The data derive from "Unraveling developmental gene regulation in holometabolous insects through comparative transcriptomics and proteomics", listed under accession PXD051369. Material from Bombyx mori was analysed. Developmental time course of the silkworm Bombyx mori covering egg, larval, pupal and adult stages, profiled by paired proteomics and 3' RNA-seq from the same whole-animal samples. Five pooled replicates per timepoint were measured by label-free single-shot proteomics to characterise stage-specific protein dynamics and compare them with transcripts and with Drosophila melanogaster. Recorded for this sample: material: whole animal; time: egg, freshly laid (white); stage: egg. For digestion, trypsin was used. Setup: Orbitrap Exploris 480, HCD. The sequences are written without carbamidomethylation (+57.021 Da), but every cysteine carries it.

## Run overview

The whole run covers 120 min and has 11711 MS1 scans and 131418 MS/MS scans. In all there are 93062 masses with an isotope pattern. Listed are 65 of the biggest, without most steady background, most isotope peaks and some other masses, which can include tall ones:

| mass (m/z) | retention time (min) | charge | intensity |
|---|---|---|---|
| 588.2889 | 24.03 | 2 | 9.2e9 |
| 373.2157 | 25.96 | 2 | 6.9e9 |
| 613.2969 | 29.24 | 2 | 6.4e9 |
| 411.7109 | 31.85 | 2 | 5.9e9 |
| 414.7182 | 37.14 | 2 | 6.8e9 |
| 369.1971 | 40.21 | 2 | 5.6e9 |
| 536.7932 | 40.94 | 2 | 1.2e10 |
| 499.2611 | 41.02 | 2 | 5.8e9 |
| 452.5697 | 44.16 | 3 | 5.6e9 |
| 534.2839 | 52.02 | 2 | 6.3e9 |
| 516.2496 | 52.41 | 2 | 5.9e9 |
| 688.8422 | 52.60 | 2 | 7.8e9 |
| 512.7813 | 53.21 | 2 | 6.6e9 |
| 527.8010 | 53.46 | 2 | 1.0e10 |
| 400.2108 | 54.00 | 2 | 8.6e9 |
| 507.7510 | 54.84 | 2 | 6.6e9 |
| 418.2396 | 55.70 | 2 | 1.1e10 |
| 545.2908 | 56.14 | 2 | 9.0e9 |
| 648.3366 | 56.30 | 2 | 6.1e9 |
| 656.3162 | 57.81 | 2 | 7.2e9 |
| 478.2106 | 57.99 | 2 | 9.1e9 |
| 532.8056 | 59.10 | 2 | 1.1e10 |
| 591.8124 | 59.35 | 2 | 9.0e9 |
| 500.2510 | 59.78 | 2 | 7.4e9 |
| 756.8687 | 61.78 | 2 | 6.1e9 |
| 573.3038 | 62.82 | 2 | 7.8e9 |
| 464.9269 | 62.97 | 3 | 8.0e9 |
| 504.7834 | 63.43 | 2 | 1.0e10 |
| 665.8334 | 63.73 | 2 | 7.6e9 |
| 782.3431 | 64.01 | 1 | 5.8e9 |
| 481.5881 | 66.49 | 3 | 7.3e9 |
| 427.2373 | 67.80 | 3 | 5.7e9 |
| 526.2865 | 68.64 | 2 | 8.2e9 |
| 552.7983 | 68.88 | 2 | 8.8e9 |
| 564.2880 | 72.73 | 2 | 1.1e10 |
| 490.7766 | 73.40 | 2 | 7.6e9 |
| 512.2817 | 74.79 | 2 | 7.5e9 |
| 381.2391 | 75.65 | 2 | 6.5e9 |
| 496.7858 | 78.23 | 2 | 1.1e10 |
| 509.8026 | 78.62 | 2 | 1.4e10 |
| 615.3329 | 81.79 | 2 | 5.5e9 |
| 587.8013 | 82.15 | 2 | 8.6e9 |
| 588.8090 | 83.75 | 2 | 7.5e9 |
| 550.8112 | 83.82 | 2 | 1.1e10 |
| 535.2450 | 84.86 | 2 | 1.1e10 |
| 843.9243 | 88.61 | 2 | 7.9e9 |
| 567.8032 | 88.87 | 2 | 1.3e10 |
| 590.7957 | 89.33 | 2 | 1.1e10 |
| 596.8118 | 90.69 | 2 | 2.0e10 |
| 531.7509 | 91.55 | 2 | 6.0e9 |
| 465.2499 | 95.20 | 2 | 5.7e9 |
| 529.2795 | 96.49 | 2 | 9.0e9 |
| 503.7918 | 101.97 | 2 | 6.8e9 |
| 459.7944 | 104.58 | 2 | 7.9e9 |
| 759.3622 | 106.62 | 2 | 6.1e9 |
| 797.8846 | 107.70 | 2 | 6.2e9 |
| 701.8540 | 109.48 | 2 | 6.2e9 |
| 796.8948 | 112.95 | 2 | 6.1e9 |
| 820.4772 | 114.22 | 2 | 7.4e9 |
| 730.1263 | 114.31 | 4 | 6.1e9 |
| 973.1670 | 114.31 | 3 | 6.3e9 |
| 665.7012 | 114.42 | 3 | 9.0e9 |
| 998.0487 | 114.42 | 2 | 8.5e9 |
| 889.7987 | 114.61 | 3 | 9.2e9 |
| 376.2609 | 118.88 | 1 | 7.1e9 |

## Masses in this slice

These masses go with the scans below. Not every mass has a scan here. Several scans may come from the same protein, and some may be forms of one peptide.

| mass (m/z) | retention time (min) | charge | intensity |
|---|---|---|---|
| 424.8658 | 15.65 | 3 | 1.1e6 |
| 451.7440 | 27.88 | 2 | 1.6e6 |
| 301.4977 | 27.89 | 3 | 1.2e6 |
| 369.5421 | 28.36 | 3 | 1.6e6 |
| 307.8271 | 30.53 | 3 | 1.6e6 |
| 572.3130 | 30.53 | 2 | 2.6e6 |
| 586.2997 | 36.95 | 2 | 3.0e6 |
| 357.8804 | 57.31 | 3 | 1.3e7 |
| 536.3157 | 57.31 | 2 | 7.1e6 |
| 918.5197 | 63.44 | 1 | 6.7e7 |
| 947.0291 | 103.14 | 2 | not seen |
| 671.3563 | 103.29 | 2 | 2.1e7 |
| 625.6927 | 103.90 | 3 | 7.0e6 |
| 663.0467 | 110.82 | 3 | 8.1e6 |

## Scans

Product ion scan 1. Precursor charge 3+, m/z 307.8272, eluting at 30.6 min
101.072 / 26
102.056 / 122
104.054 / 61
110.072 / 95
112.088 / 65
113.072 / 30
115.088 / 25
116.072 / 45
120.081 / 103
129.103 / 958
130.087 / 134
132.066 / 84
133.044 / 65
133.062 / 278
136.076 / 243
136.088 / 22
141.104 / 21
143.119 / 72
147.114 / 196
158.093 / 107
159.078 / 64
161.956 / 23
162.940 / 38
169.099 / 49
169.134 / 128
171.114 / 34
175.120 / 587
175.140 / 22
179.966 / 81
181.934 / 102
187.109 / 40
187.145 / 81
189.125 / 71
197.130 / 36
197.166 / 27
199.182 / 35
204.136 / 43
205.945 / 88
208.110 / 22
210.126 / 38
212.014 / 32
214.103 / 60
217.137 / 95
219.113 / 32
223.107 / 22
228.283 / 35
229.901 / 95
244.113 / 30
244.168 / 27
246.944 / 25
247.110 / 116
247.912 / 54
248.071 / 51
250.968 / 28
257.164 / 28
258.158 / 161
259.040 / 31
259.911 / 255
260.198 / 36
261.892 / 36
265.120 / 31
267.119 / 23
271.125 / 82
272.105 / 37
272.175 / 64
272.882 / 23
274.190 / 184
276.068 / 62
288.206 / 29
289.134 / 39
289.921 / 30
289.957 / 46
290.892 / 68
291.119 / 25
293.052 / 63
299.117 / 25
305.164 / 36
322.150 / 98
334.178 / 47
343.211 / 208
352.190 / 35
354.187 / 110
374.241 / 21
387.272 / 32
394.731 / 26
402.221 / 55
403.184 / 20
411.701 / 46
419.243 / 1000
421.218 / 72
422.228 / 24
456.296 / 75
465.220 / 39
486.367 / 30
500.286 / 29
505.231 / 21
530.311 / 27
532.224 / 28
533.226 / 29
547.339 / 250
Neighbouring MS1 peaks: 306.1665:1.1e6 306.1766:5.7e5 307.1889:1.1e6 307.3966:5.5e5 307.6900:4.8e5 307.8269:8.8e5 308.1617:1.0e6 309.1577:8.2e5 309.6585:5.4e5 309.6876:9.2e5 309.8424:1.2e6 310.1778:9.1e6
Peak annotations: y1 +R at 175.120, y3 +PF at 419.243, y3^2 at 210.126, y4 +K at 547.339, y5^2 +C at 354.187, y6^2 +D at 411.701, y1-17 at 158.093, y2-17 at 305.164, y3-17 at 402.221, y4-17 at 530.311, a2 at 187.109, R-17 immonium at 112.088, F immonium at 120.081, C(cam) immonium at 133.044
Best candidate: VDCKPFR
Posterior probability: 98%
From: Uncharacterized protein (A0A8R1WHV7)

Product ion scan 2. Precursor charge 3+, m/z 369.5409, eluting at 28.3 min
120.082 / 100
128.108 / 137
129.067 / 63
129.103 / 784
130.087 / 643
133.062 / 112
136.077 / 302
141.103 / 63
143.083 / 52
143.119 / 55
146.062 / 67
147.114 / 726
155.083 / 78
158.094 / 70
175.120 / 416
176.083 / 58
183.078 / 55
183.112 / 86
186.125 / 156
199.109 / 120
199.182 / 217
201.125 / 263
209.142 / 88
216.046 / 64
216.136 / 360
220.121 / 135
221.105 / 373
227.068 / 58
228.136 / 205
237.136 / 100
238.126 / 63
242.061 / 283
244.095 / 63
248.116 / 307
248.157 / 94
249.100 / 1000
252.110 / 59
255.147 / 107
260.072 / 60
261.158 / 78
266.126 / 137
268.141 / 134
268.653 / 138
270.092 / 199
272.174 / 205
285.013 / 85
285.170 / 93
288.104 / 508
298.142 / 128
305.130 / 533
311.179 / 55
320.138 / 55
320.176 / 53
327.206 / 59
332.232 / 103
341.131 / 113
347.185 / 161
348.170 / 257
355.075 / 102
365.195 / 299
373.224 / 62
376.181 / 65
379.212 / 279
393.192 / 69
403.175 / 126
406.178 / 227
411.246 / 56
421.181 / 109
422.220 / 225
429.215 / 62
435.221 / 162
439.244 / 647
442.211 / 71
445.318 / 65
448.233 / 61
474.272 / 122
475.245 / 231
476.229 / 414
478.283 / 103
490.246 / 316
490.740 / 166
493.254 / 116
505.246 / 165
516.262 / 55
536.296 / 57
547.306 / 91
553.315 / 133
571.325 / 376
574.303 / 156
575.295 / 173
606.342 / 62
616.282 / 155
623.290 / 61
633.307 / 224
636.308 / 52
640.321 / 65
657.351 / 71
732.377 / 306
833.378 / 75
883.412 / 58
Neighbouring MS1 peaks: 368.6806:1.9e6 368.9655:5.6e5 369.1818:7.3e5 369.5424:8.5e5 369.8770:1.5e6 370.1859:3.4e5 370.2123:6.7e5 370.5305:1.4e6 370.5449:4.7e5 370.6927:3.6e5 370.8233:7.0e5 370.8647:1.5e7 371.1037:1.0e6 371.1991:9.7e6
Peak annotations: y1 +R at 175.120, y2 +P at 272.174, y3 +T at 373.224, y4 +T at 474.272, y5 +P at 571.325, b2 +QR at 285.170, b4 +PG at 439.244, b5 +P at 536.296, b5^2 at 268.653, y1-17 at 158.094, y2-17 at 255.147, y5-18 at 553.315, b2-17 at 268.141, b3-17 at 365.195, b4-17 at 422.220
Best candidate: QRPGPPTTPR
Posterior probability: 99%
From: Uncharacterized protein (A0A8R1WHV7)

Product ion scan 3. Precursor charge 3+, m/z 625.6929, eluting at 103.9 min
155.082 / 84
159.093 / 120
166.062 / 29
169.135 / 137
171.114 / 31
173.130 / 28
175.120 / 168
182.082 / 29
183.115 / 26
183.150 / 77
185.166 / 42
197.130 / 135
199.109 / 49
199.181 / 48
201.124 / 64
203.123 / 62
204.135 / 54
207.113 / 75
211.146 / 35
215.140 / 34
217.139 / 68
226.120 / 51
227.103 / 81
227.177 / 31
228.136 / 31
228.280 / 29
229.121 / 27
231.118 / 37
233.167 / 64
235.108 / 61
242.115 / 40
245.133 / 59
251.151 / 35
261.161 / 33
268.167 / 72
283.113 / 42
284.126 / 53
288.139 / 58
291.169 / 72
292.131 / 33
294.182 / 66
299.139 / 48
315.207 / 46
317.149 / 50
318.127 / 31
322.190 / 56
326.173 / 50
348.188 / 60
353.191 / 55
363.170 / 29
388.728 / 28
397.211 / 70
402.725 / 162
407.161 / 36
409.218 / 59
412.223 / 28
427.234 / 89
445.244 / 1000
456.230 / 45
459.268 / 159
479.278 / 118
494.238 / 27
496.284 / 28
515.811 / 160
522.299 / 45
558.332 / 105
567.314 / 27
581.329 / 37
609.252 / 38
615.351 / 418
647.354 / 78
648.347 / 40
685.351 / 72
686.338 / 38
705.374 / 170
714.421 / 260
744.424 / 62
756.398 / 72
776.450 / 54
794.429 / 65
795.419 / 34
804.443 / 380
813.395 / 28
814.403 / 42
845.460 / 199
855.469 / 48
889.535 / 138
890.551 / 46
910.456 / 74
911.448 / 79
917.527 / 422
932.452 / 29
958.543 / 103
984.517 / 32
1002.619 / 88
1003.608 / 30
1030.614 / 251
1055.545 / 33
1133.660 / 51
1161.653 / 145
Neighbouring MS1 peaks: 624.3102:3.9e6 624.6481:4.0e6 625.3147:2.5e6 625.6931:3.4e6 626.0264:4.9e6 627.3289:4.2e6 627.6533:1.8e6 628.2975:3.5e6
Peak annotations: y2 +GK at 204.135, y3 +S at 291.169, y4 +G at 348.188, y5 +P at 445.244, y6 +L at 558.332, y7 +G at 615.351, y8 +V at 714.421, y9 +M at 845.460, y10 +L at 958.543, b4 at 479.278, b6 +PE at 705.374, b6^2 at 353.191, b7 +V at 804.443, b7^2 at 402.725, b8 +I at 917.527, b8^2 at 459.268, b9 +L at 1030.614, b9^2 at 515.811, b10 +M at 1161.653, b10^2 at 581.329, y5-18 at 427.234, a7 at 776.450, a8 at 889.535, a9 at 1002.619, a10 at 1133.660, int. PG at 155.082, int. GL at 171.114, int. LP-28 at 183.150, int. PE-28 at 199.109, int. IL-28 at 199.181, int. EV-28 at 201.124, int. MV-28 at 203.123, int. LP at 211.146, int. LM-28 at 217.139, int. PQ at 226.120, int. PE at 227.103, int. IL at 227.177, int. EV at 229.121, int. MV at 231.118, int. PGS at 242.115, int. LM at 245.133, int. GLP at 268.167, int. MVG at 288.139, int. PGSG at 299.139, int. PEV at 326.173
Best candidate: RPPQPEVILMVGLPGSGK
Posterior probability: 99%
From: Uncharacterized protein (A0A8R1WHV7)

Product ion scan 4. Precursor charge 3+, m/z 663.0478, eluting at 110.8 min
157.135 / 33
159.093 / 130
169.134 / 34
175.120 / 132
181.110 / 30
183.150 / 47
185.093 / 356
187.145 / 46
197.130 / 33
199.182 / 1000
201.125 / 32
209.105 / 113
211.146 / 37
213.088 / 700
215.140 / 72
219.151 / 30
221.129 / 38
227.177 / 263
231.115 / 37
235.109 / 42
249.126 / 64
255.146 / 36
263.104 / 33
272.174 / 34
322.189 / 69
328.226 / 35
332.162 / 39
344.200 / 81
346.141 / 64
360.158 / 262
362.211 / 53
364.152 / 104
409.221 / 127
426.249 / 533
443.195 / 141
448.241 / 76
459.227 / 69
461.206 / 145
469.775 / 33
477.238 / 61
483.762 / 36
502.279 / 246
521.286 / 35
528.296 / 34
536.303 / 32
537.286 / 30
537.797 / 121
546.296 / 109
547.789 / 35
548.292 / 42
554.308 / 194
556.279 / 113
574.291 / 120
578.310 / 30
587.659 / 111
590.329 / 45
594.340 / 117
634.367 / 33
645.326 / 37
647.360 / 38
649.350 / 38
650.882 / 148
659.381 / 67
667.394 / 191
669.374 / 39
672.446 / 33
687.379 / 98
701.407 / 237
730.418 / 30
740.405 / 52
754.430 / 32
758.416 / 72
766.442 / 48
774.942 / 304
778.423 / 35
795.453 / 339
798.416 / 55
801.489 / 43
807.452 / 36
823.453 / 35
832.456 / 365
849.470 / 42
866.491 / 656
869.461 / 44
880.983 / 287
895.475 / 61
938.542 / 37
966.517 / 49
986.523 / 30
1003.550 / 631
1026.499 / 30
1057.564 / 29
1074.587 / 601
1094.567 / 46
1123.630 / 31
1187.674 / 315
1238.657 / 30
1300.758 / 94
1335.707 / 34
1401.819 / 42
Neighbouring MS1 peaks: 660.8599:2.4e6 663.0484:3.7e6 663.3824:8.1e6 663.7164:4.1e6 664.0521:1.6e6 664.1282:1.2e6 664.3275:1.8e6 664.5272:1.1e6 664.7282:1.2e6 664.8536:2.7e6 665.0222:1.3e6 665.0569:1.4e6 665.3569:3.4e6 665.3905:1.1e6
Peak annotations: y1 +R at 175.120, y2 +P at 272.174, y4 +PG at 426.249, y5 +Q at 554.308, y6 +L at 667.394, y7 +Q at 795.453, y8 +A at 866.491, y9 +H at 1003.550, y9^2 at 502.279, y10 +A at 1074.587, y10^2 at 537.797, y11 +L at 1187.674, y11^2 at 594.340, y12 +L at 1300.758, y12^2 at 650.882, y13 +T at 1401.819, y13^2 at 701.407, y14^2 +F at 774.942, y15^2 +D at 832.456, y16^2 +P at 880.983, y16^3 at 587.659, b2 +LL at 227.177, b6 at 687.379, y2-17 at 255.146, y4-17 at 409.221, y5-17 at 537.286, y7-17 at 778.423, y8-17 at 849.470, y9-17 at 986.523, y10-17 at 1057.564, y15-18^2 at 823.453, a2 at 199.182, a6 at 659.381, int. AH-28 at 181.110, int. LP-28 at 183.150, int. PD-28 at 185.093, int. TL-28 at 187.145, int. TL-18 at 197.130, int. AH at 209.105, int. LP at 211.146, int. PD at 213.088, int. TL at 215.140, int. FT-28 at 221.129, int. FT-18 at 231.115, int. DF-28 at 235.109, int. FT at 249.126, int. DF at 263.104, int. LAH at 322.189, int. TLL at 328.226, int. FTL-18 at 344.200, int. DFT-18 at 346.141, int. PDF at 360.158, int. FTL at 362.211, int. DFT at 364.152, int. PDFT at 461.206, int. DFTL at 477.238, int. PDFTL at 574.291
Best candidate: LLPDFTLLAHAQLQPGPR
Posterior probability: 99%
From: Uncharacterized protein (A0A8R1WHV7)

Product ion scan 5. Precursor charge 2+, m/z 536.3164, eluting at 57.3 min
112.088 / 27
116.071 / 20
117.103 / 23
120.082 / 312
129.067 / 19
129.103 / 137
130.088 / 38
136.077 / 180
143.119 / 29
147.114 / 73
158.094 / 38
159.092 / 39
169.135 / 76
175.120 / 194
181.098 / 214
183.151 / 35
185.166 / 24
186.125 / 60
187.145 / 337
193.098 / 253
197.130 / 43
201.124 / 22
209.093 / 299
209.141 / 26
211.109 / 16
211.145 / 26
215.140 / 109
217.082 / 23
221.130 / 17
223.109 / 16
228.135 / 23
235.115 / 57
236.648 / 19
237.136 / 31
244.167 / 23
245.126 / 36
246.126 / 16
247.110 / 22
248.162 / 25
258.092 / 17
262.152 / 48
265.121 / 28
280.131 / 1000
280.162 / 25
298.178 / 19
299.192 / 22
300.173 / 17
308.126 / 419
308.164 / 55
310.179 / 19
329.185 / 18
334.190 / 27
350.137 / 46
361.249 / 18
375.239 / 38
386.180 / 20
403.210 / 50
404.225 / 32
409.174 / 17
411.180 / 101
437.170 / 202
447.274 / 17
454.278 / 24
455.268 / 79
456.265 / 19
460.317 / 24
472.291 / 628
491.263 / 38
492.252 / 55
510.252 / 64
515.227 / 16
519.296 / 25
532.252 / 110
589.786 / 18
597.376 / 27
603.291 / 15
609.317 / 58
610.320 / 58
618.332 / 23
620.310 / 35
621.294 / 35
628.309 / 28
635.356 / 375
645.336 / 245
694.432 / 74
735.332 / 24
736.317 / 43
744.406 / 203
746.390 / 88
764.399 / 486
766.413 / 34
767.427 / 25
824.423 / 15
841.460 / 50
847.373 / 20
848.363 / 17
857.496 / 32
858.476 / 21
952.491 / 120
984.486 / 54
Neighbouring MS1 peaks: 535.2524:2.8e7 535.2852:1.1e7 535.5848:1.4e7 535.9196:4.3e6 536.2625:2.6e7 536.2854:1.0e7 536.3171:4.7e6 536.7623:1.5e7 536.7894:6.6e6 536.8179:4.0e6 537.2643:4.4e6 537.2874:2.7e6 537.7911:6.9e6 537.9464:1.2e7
Peak annotations: y1 +K at 147.114, y2 +T at 248.162, y3 +L at 361.249, y4 +V at 460.317, y5 +H at 597.376, y5^2 at 299.192, y6 +P at 694.432, y7 +Y at 857.496, b2 +TL at 215.140, y1-18 at 129.103, y1-17 at 130.088, b2-18 at 197.130, a2 at 187.145, Y immonium at 136.077
Best candidate: TLYPHVLTK
Posterior probability: 90%
From: Uncharacterized protein (A0A8R1WHV7)
Likely also present: SWHVVMQDESTQR/3 at m/z 534.92, with y1 at 175.120, y3 at 404.225, b3 at 411.180, y4 at 491.263, b4 at 510.252, b5 at 609.317, y6 at 735.332

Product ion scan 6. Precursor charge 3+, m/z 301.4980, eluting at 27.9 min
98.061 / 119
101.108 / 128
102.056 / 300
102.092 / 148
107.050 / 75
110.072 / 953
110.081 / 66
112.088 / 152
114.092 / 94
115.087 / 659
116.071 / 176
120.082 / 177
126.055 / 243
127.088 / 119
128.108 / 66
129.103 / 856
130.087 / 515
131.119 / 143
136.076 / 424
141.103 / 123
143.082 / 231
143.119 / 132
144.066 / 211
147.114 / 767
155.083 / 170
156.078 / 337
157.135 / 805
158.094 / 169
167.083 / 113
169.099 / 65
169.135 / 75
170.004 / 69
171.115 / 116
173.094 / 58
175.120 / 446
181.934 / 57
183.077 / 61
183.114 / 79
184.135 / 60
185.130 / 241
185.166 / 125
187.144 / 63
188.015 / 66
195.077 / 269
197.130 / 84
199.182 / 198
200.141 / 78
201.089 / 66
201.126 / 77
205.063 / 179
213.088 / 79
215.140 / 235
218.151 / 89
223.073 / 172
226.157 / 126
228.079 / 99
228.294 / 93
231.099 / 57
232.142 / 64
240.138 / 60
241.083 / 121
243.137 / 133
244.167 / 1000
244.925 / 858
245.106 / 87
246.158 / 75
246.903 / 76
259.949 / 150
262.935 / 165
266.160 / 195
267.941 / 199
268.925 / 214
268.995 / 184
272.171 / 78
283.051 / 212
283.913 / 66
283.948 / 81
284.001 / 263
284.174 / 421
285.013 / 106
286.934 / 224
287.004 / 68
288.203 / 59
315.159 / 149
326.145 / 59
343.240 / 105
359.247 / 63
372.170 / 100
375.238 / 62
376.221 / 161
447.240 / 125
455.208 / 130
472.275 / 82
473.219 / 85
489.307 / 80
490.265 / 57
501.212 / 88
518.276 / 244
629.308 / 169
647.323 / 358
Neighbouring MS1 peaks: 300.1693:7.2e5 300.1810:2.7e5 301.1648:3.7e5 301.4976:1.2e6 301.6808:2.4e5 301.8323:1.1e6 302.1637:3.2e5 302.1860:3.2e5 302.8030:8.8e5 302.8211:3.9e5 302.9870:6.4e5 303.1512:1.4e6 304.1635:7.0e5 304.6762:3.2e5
Peak annotations: y1 +K at 147.114, y2 +H at 284.174, y3 +Y at 447.240, y4 +A at 518.276, y5 +E at 647.323, b2 +AA at 143.082, y1-18 at 129.103, y1-17 at 130.087, y5-18 at 629.308, y5-18^2 at 315.159, a2 at 115.087, int. AYH at 372.170, int. EAYH at 501.212, K immonium at 101.108, E immonium at 102.056, H immonium at 110.072, Y immonium at 136.076
Best candidate: AAIEAYHK
Posterior probability: 99%
From: Uncharacterized protein (A0A8R1WHV7)

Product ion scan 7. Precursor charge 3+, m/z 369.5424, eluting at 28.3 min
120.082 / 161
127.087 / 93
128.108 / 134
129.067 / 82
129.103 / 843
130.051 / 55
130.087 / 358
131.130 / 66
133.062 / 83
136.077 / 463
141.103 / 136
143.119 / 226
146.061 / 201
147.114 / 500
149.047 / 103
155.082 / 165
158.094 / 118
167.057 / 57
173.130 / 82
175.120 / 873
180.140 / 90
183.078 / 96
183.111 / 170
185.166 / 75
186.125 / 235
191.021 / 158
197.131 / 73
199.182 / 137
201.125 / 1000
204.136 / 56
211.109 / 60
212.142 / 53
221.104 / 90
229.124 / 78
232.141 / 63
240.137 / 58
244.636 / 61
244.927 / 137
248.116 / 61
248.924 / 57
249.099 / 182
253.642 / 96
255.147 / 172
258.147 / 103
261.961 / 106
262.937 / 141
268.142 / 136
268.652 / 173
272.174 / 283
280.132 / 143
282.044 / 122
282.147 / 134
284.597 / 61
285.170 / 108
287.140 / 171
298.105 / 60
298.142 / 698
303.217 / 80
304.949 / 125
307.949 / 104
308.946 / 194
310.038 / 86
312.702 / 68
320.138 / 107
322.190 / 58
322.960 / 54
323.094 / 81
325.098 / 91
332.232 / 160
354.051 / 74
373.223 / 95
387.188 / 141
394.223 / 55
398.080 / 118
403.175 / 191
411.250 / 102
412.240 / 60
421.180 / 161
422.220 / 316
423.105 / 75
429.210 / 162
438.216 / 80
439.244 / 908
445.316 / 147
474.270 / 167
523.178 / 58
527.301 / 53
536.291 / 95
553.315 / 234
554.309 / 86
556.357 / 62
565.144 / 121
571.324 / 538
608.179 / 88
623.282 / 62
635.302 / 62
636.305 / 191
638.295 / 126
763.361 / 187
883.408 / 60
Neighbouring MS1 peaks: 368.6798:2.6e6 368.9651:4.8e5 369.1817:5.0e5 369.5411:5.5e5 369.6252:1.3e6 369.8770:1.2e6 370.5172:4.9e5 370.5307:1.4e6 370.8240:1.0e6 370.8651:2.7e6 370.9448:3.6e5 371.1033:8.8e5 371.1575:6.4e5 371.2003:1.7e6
Same precursor as scan 2 and at about the same time. Recurring here: that scan's b2, b4, b5^2, y1, y2, y3, y4 and y5.
Peak annotations: y1 +R at 175.120, y2 +P at 272.174, y3 +T at 373.223, y4 +T at 474.270, y5 +P at 571.324, b2 +QR at 285.170, b4 +PG at 439.244, b5^2 +P at 268.652, y1-17 at 158.094, y2-17 at 255.147, y4-17^2 at 229.124, y5-18 at 553.315, b2-17 at 268.142, b4-17 at 422.220, a4 at 411.250
Best candidate: QRPGPPTTPR
Posterior probability: 99%
From: Uncharacterized protein (A0A8R1WHV7)

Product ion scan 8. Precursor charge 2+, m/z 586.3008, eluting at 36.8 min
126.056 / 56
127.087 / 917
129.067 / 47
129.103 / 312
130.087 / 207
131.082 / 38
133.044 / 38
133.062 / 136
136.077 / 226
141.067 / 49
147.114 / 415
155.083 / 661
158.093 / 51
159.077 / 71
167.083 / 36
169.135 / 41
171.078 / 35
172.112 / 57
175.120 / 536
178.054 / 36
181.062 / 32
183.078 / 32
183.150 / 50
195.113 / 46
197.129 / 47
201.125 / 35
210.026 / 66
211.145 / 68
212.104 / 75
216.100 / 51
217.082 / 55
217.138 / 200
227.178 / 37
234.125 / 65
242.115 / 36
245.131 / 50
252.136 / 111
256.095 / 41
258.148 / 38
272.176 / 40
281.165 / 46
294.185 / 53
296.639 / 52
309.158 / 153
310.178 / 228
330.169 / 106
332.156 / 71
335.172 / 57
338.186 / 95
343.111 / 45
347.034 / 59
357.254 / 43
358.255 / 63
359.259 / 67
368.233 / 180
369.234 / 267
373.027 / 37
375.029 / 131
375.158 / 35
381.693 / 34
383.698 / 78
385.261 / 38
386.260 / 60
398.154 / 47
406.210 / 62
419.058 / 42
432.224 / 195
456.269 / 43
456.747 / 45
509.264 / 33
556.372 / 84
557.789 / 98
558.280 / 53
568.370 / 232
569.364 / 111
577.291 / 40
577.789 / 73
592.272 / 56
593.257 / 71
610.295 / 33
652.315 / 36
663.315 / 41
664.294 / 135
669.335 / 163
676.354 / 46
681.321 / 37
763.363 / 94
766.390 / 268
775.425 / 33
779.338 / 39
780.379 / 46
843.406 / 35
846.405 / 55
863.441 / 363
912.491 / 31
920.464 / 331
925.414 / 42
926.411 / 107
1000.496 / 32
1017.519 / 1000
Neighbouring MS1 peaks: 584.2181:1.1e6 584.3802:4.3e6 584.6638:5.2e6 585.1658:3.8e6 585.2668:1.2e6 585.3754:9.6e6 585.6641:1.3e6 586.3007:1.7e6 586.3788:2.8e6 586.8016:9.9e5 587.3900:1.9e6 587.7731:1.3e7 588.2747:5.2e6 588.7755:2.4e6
Peak annotations: y1 +R at 175.120, y6 at 669.335, y6^2 at 335.172, y7 +P at 766.390, y7^2 at 383.698, y8 +P at 863.441, y8^2 at 432.224, y9 +G at 920.464, y10 +P at 1017.519, y10^2 at 509.264, y11^2 +P at 557.789, b2 +GP at 155.083, b3 +P at 252.136, b4 +G at 309.158, b5 +P at 406.210, y1-17 at 158.093, y6-17 at 652.315, y10-17 at 1000.496, b3-18 at 234.125, a2 at 127.087, a4 at 281.165, parent-18^2 at 577.291, parent-17^2 at 577.789, int. PP at 195.113, int. PN at 212.104, int. PPPNAD at 592.272
Best candidate: GPPGPPPPNADR
Posterior probability: 99%
From: Uncharacterized protein (A0A8R1WHV7)

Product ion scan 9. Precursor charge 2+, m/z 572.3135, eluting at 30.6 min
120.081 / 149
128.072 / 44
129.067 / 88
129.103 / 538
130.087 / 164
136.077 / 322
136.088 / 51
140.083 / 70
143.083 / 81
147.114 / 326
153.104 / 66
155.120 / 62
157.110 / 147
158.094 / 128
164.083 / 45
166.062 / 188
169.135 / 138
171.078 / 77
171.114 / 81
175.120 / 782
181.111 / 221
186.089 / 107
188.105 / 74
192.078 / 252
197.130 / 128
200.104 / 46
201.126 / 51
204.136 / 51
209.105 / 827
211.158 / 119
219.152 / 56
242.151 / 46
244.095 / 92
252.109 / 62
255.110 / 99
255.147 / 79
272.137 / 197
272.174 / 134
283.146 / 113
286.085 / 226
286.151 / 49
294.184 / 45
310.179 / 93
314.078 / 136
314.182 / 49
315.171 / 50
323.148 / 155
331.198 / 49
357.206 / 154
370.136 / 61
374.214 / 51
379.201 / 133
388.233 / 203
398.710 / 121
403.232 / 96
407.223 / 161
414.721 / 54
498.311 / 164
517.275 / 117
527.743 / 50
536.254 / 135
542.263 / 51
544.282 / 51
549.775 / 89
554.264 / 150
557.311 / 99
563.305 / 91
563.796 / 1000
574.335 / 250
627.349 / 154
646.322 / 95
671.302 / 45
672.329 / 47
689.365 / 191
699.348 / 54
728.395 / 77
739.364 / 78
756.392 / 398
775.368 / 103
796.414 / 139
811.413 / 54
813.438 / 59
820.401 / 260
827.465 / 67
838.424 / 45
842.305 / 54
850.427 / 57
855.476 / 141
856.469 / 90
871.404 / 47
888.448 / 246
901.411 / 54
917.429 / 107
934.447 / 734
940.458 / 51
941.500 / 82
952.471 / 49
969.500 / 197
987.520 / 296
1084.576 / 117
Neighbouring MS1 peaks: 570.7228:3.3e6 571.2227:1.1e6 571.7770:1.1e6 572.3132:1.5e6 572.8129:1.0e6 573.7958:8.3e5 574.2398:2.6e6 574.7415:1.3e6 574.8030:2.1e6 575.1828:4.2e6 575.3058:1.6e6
Peak annotations: y1 +R at 175.120, y3 +VN at 388.233, y4 +E at 517.275, y5 +E at 646.322, y6 +E at 775.368, y7 +I at 888.448, y8 +V at 987.520, b4 at 498.311, b5 +E at 627.349, b5^2 at 314.182, b6 +E at 756.392, b7 +V at 855.476, b8 +N at 969.500, y1-18 at 157.110, y1-17 at 158.094, y2-17 at 272.137, b6-17 at 739.364, b7-17 at 838.424, b8-17 at 952.471, a6 at 728.395, a7 at 827.465, parent-18^2 at 563.305, parent-17^2 at 563.796
Best candidate: RVIEEEVNR
Posterior probability: 99%
From: Uncharacterized protein (A0A8R1WHV7)

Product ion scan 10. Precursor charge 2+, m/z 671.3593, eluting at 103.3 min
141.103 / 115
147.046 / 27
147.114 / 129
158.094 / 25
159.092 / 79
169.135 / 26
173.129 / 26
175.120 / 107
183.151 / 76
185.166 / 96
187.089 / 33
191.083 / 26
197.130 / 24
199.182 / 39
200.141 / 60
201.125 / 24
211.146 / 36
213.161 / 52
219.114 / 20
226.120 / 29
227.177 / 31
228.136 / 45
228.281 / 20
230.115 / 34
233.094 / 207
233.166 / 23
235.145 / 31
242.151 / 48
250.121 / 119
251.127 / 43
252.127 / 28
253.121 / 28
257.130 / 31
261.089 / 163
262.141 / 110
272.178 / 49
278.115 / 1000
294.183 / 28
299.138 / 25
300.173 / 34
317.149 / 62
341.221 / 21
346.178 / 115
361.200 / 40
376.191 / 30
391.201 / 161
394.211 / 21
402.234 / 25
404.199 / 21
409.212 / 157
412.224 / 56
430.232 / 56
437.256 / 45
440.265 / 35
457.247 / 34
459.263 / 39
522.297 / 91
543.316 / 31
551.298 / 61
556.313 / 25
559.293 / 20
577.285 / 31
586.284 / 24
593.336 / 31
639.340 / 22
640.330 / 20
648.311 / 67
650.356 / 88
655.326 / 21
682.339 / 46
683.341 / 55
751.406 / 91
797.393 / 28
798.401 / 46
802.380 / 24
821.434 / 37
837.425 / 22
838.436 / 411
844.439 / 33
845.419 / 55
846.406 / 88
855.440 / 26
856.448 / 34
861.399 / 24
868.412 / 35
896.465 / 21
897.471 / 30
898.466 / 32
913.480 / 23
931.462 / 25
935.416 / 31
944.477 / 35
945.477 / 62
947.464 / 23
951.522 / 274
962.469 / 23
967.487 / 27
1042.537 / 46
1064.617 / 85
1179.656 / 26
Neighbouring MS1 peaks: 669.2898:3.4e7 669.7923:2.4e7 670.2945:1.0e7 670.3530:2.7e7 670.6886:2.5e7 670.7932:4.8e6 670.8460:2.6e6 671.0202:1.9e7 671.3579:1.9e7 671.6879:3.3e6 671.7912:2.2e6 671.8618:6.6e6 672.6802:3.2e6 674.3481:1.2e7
Peak annotations: y1 +K at 147.114, y2 +D at 262.141, y3 +F at 409.212, y4 +L at 522.297, y5 +A at 593.336, y6 +G at 650.356, y7 +T at 751.406, y8 +S at 838.436, y9 +L at 951.522, y10 +I at 1064.617, b2 +YN at 278.115, b3 +I at 391.201, b2-17 at 261.089, a2 at 250.121, int. LS-28 at 173.129, int. IL-28 at 199.182, int. NI-28 at 200.141, int. LS at 201.125, int. IL at 227.177, int. NI at 228.136, int. TGA at 230.115, int. GAL at 242.151, int. STGA at 317.149, int. NIL at 341.221, int. LFD at 376.191
Best candidate: YNILSTGALFDK
Posterior probability: 99%
From: Uncharacterized protein (A0A8R1WHV7)
Likely also present: IVSM(+15.99)HALSPIVYMNYVR/3 at m/z 670.35, with y1 at 175.120, b2 at 213.161, y3 at 437.256, y4 at 551.298, b6 at 655.326, y5 at 682.339, y7 at 944.477

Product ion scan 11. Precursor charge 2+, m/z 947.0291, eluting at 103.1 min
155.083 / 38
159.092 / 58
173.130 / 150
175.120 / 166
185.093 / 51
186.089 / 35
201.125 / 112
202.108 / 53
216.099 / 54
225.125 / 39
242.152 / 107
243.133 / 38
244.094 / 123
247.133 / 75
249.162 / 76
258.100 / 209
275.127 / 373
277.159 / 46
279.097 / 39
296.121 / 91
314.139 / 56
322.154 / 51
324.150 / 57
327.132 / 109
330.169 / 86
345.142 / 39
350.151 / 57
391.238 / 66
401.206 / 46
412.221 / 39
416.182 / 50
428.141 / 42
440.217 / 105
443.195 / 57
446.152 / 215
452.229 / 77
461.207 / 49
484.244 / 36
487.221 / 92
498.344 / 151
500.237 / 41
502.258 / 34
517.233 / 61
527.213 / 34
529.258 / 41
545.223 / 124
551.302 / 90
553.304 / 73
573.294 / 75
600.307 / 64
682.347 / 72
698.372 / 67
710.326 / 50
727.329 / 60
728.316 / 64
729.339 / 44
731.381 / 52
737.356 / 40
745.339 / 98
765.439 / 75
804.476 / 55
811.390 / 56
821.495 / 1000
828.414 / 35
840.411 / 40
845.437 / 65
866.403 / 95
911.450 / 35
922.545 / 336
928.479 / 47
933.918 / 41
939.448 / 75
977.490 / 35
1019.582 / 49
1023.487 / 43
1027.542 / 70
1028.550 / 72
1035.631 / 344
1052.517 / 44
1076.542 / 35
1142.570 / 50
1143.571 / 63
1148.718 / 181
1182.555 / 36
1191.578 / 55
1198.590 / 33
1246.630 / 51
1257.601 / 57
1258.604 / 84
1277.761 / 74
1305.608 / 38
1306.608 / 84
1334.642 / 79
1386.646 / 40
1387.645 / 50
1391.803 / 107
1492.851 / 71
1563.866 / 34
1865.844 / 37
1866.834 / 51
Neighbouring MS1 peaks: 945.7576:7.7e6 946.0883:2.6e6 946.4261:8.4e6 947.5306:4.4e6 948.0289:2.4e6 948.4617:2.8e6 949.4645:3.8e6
Peak annotations: y1 +R at 175.120, y4 +PLI at 498.344, y7 +PPE at 821.495, y8 +T at 922.545, y9 +L at 1035.631, y10 +I at 1148.718, y11 +E at 1277.761, y12 +N at 1391.803, y13 +T at 1492.851, b2 +TV at 201.125, b3 +E at 330.169, b4 +A at 401.206, b5 +T at 502.258, b7 +NE at 745.339, y7-17 at 804.476, b5-18 at 484.244, b7-18 at 727.329, b7-17 at 728.316, b8-18 at 840.411, a2 at 173.130, int. TNE-18 at 327.132, int. TNE at 345.142, int. EATN at 416.182
Best candidate: TVEATNEILTPPEPLIR
Posterior probability: 99%
From: Uncharacterized protein (A0A8R1WHV7)

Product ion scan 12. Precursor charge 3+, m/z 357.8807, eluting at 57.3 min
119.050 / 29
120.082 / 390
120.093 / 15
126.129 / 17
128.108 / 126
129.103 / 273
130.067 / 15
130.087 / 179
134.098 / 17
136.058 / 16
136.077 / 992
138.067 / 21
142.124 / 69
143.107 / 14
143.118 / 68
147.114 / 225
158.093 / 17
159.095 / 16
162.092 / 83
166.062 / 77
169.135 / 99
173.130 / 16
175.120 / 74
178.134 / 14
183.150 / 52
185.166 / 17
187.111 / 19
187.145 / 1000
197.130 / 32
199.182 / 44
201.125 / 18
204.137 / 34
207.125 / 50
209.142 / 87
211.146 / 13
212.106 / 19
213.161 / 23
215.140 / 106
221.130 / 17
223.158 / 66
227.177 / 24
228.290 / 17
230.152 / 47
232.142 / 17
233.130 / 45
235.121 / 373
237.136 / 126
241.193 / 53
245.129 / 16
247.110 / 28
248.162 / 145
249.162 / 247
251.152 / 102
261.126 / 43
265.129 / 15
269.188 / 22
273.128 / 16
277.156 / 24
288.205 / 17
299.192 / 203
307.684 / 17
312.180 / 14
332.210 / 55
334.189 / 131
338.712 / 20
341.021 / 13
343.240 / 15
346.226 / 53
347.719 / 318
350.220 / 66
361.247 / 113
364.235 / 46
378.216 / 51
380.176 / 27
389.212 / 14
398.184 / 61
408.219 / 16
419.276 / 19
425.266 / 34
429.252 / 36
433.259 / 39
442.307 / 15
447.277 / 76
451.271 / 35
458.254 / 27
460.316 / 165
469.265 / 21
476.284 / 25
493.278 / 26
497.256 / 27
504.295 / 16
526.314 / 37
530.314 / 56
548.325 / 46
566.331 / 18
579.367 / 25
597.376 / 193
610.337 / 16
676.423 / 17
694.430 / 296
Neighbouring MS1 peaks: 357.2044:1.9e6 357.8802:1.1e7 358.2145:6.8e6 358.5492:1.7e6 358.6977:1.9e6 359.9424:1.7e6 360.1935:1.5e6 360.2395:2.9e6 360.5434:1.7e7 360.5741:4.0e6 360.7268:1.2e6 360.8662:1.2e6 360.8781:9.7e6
Same neutral mass as scan 5, at another charge and at about the same time. The peaks in common include scan 5's b2, y1, y2, y3, y4, y5, y5^2 and y6.
Peak annotations: y1 +K at 147.114, y2 +T at 248.162, y3 +L at 361.247, y4 +V at 460.316, y5 +H at 597.376, y5^2 at 299.192, y6 +P at 694.430, y6^2 at 347.719, y7^2 +Y at 429.252, b2 +TL at 215.140, y1-18 at 129.103, y1-17 at 130.087, y2-18 at 230.152, y3-18 at 343.240, y4-18 at 442.307, y5-18 at 579.367, y6-18 at 676.423, y6-18^2 at 338.712, b2-18 at 197.130, a2 at 187.145, int. VL-28 at 185.166, int. PH-28 at 207.125, int. HV-28 at 209.142, int. VL at 213.161, int. YP-28 at 233.130, int. PH at 235.121, int. HV at 237.136, int. LY-28 at 249.162, int. YP at 261.126, int. LY at 277.156, int. PHV at 334.189, int. HVL at 350.220, int. YPH at 398.184, int. PHVL at 447.277, int. HVLT at 451.271, int. YPHV at 497.256, int. PHVLT at 548.325, Y immonium at 136.077
Best candidate: TLYPHVLTK
Posterior probability: 99%
From: Uncharacterized protein (A0A8R1WHV7)

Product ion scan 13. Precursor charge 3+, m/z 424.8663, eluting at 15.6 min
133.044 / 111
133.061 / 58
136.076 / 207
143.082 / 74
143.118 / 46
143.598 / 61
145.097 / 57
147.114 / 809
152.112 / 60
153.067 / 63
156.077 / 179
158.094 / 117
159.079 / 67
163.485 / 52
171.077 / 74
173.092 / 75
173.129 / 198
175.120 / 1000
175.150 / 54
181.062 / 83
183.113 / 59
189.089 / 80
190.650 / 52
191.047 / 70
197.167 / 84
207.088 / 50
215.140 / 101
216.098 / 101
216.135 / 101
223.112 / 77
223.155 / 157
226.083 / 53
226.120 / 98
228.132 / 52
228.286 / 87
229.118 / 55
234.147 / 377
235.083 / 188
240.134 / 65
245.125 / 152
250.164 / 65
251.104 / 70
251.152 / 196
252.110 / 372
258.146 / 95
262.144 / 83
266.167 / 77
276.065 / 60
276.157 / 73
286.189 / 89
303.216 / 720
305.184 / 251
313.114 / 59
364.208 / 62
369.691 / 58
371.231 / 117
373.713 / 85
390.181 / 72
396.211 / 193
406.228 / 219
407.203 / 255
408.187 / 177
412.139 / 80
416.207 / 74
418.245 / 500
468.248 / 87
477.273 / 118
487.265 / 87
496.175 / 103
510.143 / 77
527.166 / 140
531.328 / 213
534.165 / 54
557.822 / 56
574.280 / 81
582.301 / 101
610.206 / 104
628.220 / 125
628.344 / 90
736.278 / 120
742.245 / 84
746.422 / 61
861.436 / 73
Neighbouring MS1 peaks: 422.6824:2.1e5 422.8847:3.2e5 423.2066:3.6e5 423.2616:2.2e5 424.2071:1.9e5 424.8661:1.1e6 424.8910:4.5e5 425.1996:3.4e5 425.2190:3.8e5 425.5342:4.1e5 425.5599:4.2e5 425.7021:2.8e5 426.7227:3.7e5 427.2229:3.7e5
Peak annotations: y1 +R at 175.120, y2 +K at 303.216, y2^2 at 152.112, y3 +D at 418.245, y4 +L at 531.328, y4^2 at 266.167, y6 +TN at 746.422, y6^2 at 373.713, y7 +D at 861.436, b2 +NH at 252.110, b3 +C at 412.139, b4 +D at 527.166, b5 +T at 628.220, y1-17 at 158.094, y2-17 at 286.189, y2-17^2 at 143.598, y5-17 at 628.344, b2-17 at 235.083, b4-17 at 510.143, b5-18 at 610.206, C(cam) immonium at 133.044
Best candidate: NHCDTNLDKR
Posterior probability: 99%
From: Uncharacterized protein (A0A8R1WHV7)

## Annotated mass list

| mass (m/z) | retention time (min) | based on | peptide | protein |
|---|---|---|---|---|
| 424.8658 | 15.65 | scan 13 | NHCDTNLDKR | Uncharacterized protein (A0A8R1WHV7) |
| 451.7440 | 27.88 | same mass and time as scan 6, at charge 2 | AAIEAYHK | Uncharacterized protein (A0A8R1WHV7) |
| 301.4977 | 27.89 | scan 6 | AAIEAYHK | Uncharacterized protein (A0A8R1WHV7) |
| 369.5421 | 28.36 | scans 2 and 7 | QRPGPPTTPR | Uncharacterized protein (A0A8R1WHV7) |
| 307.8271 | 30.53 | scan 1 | VDCKPFR | Uncharacterized protein (A0A8R1WHV7) |
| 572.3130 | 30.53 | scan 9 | RVIEEEVNR | Uncharacterized protein (A0A8R1WHV7) |
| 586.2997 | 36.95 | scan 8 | GPPGPPPPNADR | Uncharacterized protein (A0A8R1WHV7) |
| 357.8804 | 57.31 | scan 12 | TLYPHVLTK | Uncharacterized protein (A0A8R1WHV7) |
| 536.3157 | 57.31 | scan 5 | TLYPHVLTK | Uncharacterized protein (A0A8R1WHV7) |
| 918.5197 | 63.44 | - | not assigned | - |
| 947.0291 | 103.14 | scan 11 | TVEATNEILTPPEPLIR | Uncharacterized protein (A0A8R1WHV7) |
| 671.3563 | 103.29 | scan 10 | YNILSTGALFDK | Uncharacterized protein (A0A8R1WHV7) |
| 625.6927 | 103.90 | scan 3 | RPPQPEVILMVGLPGSGK | Uncharacterized protein (A0A8R1WHV7) |
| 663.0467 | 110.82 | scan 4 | LLPDFTLLAHAQLQPGPR | Uncharacterized protein (A0A8R1WHV7) |

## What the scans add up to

- Scans 1, 2, 3, 4, 5, 6, 7, 8, 9, 10, 11, 12 and 13: 11 peptides of Uncharacterized protein (A0A8R1WHV7). These scans cover residues 260-276, 469-477, 515-523, 689-724, 730-751, 754-760, 875-882, 985-994 and 1043-1054 of its 1282 residues.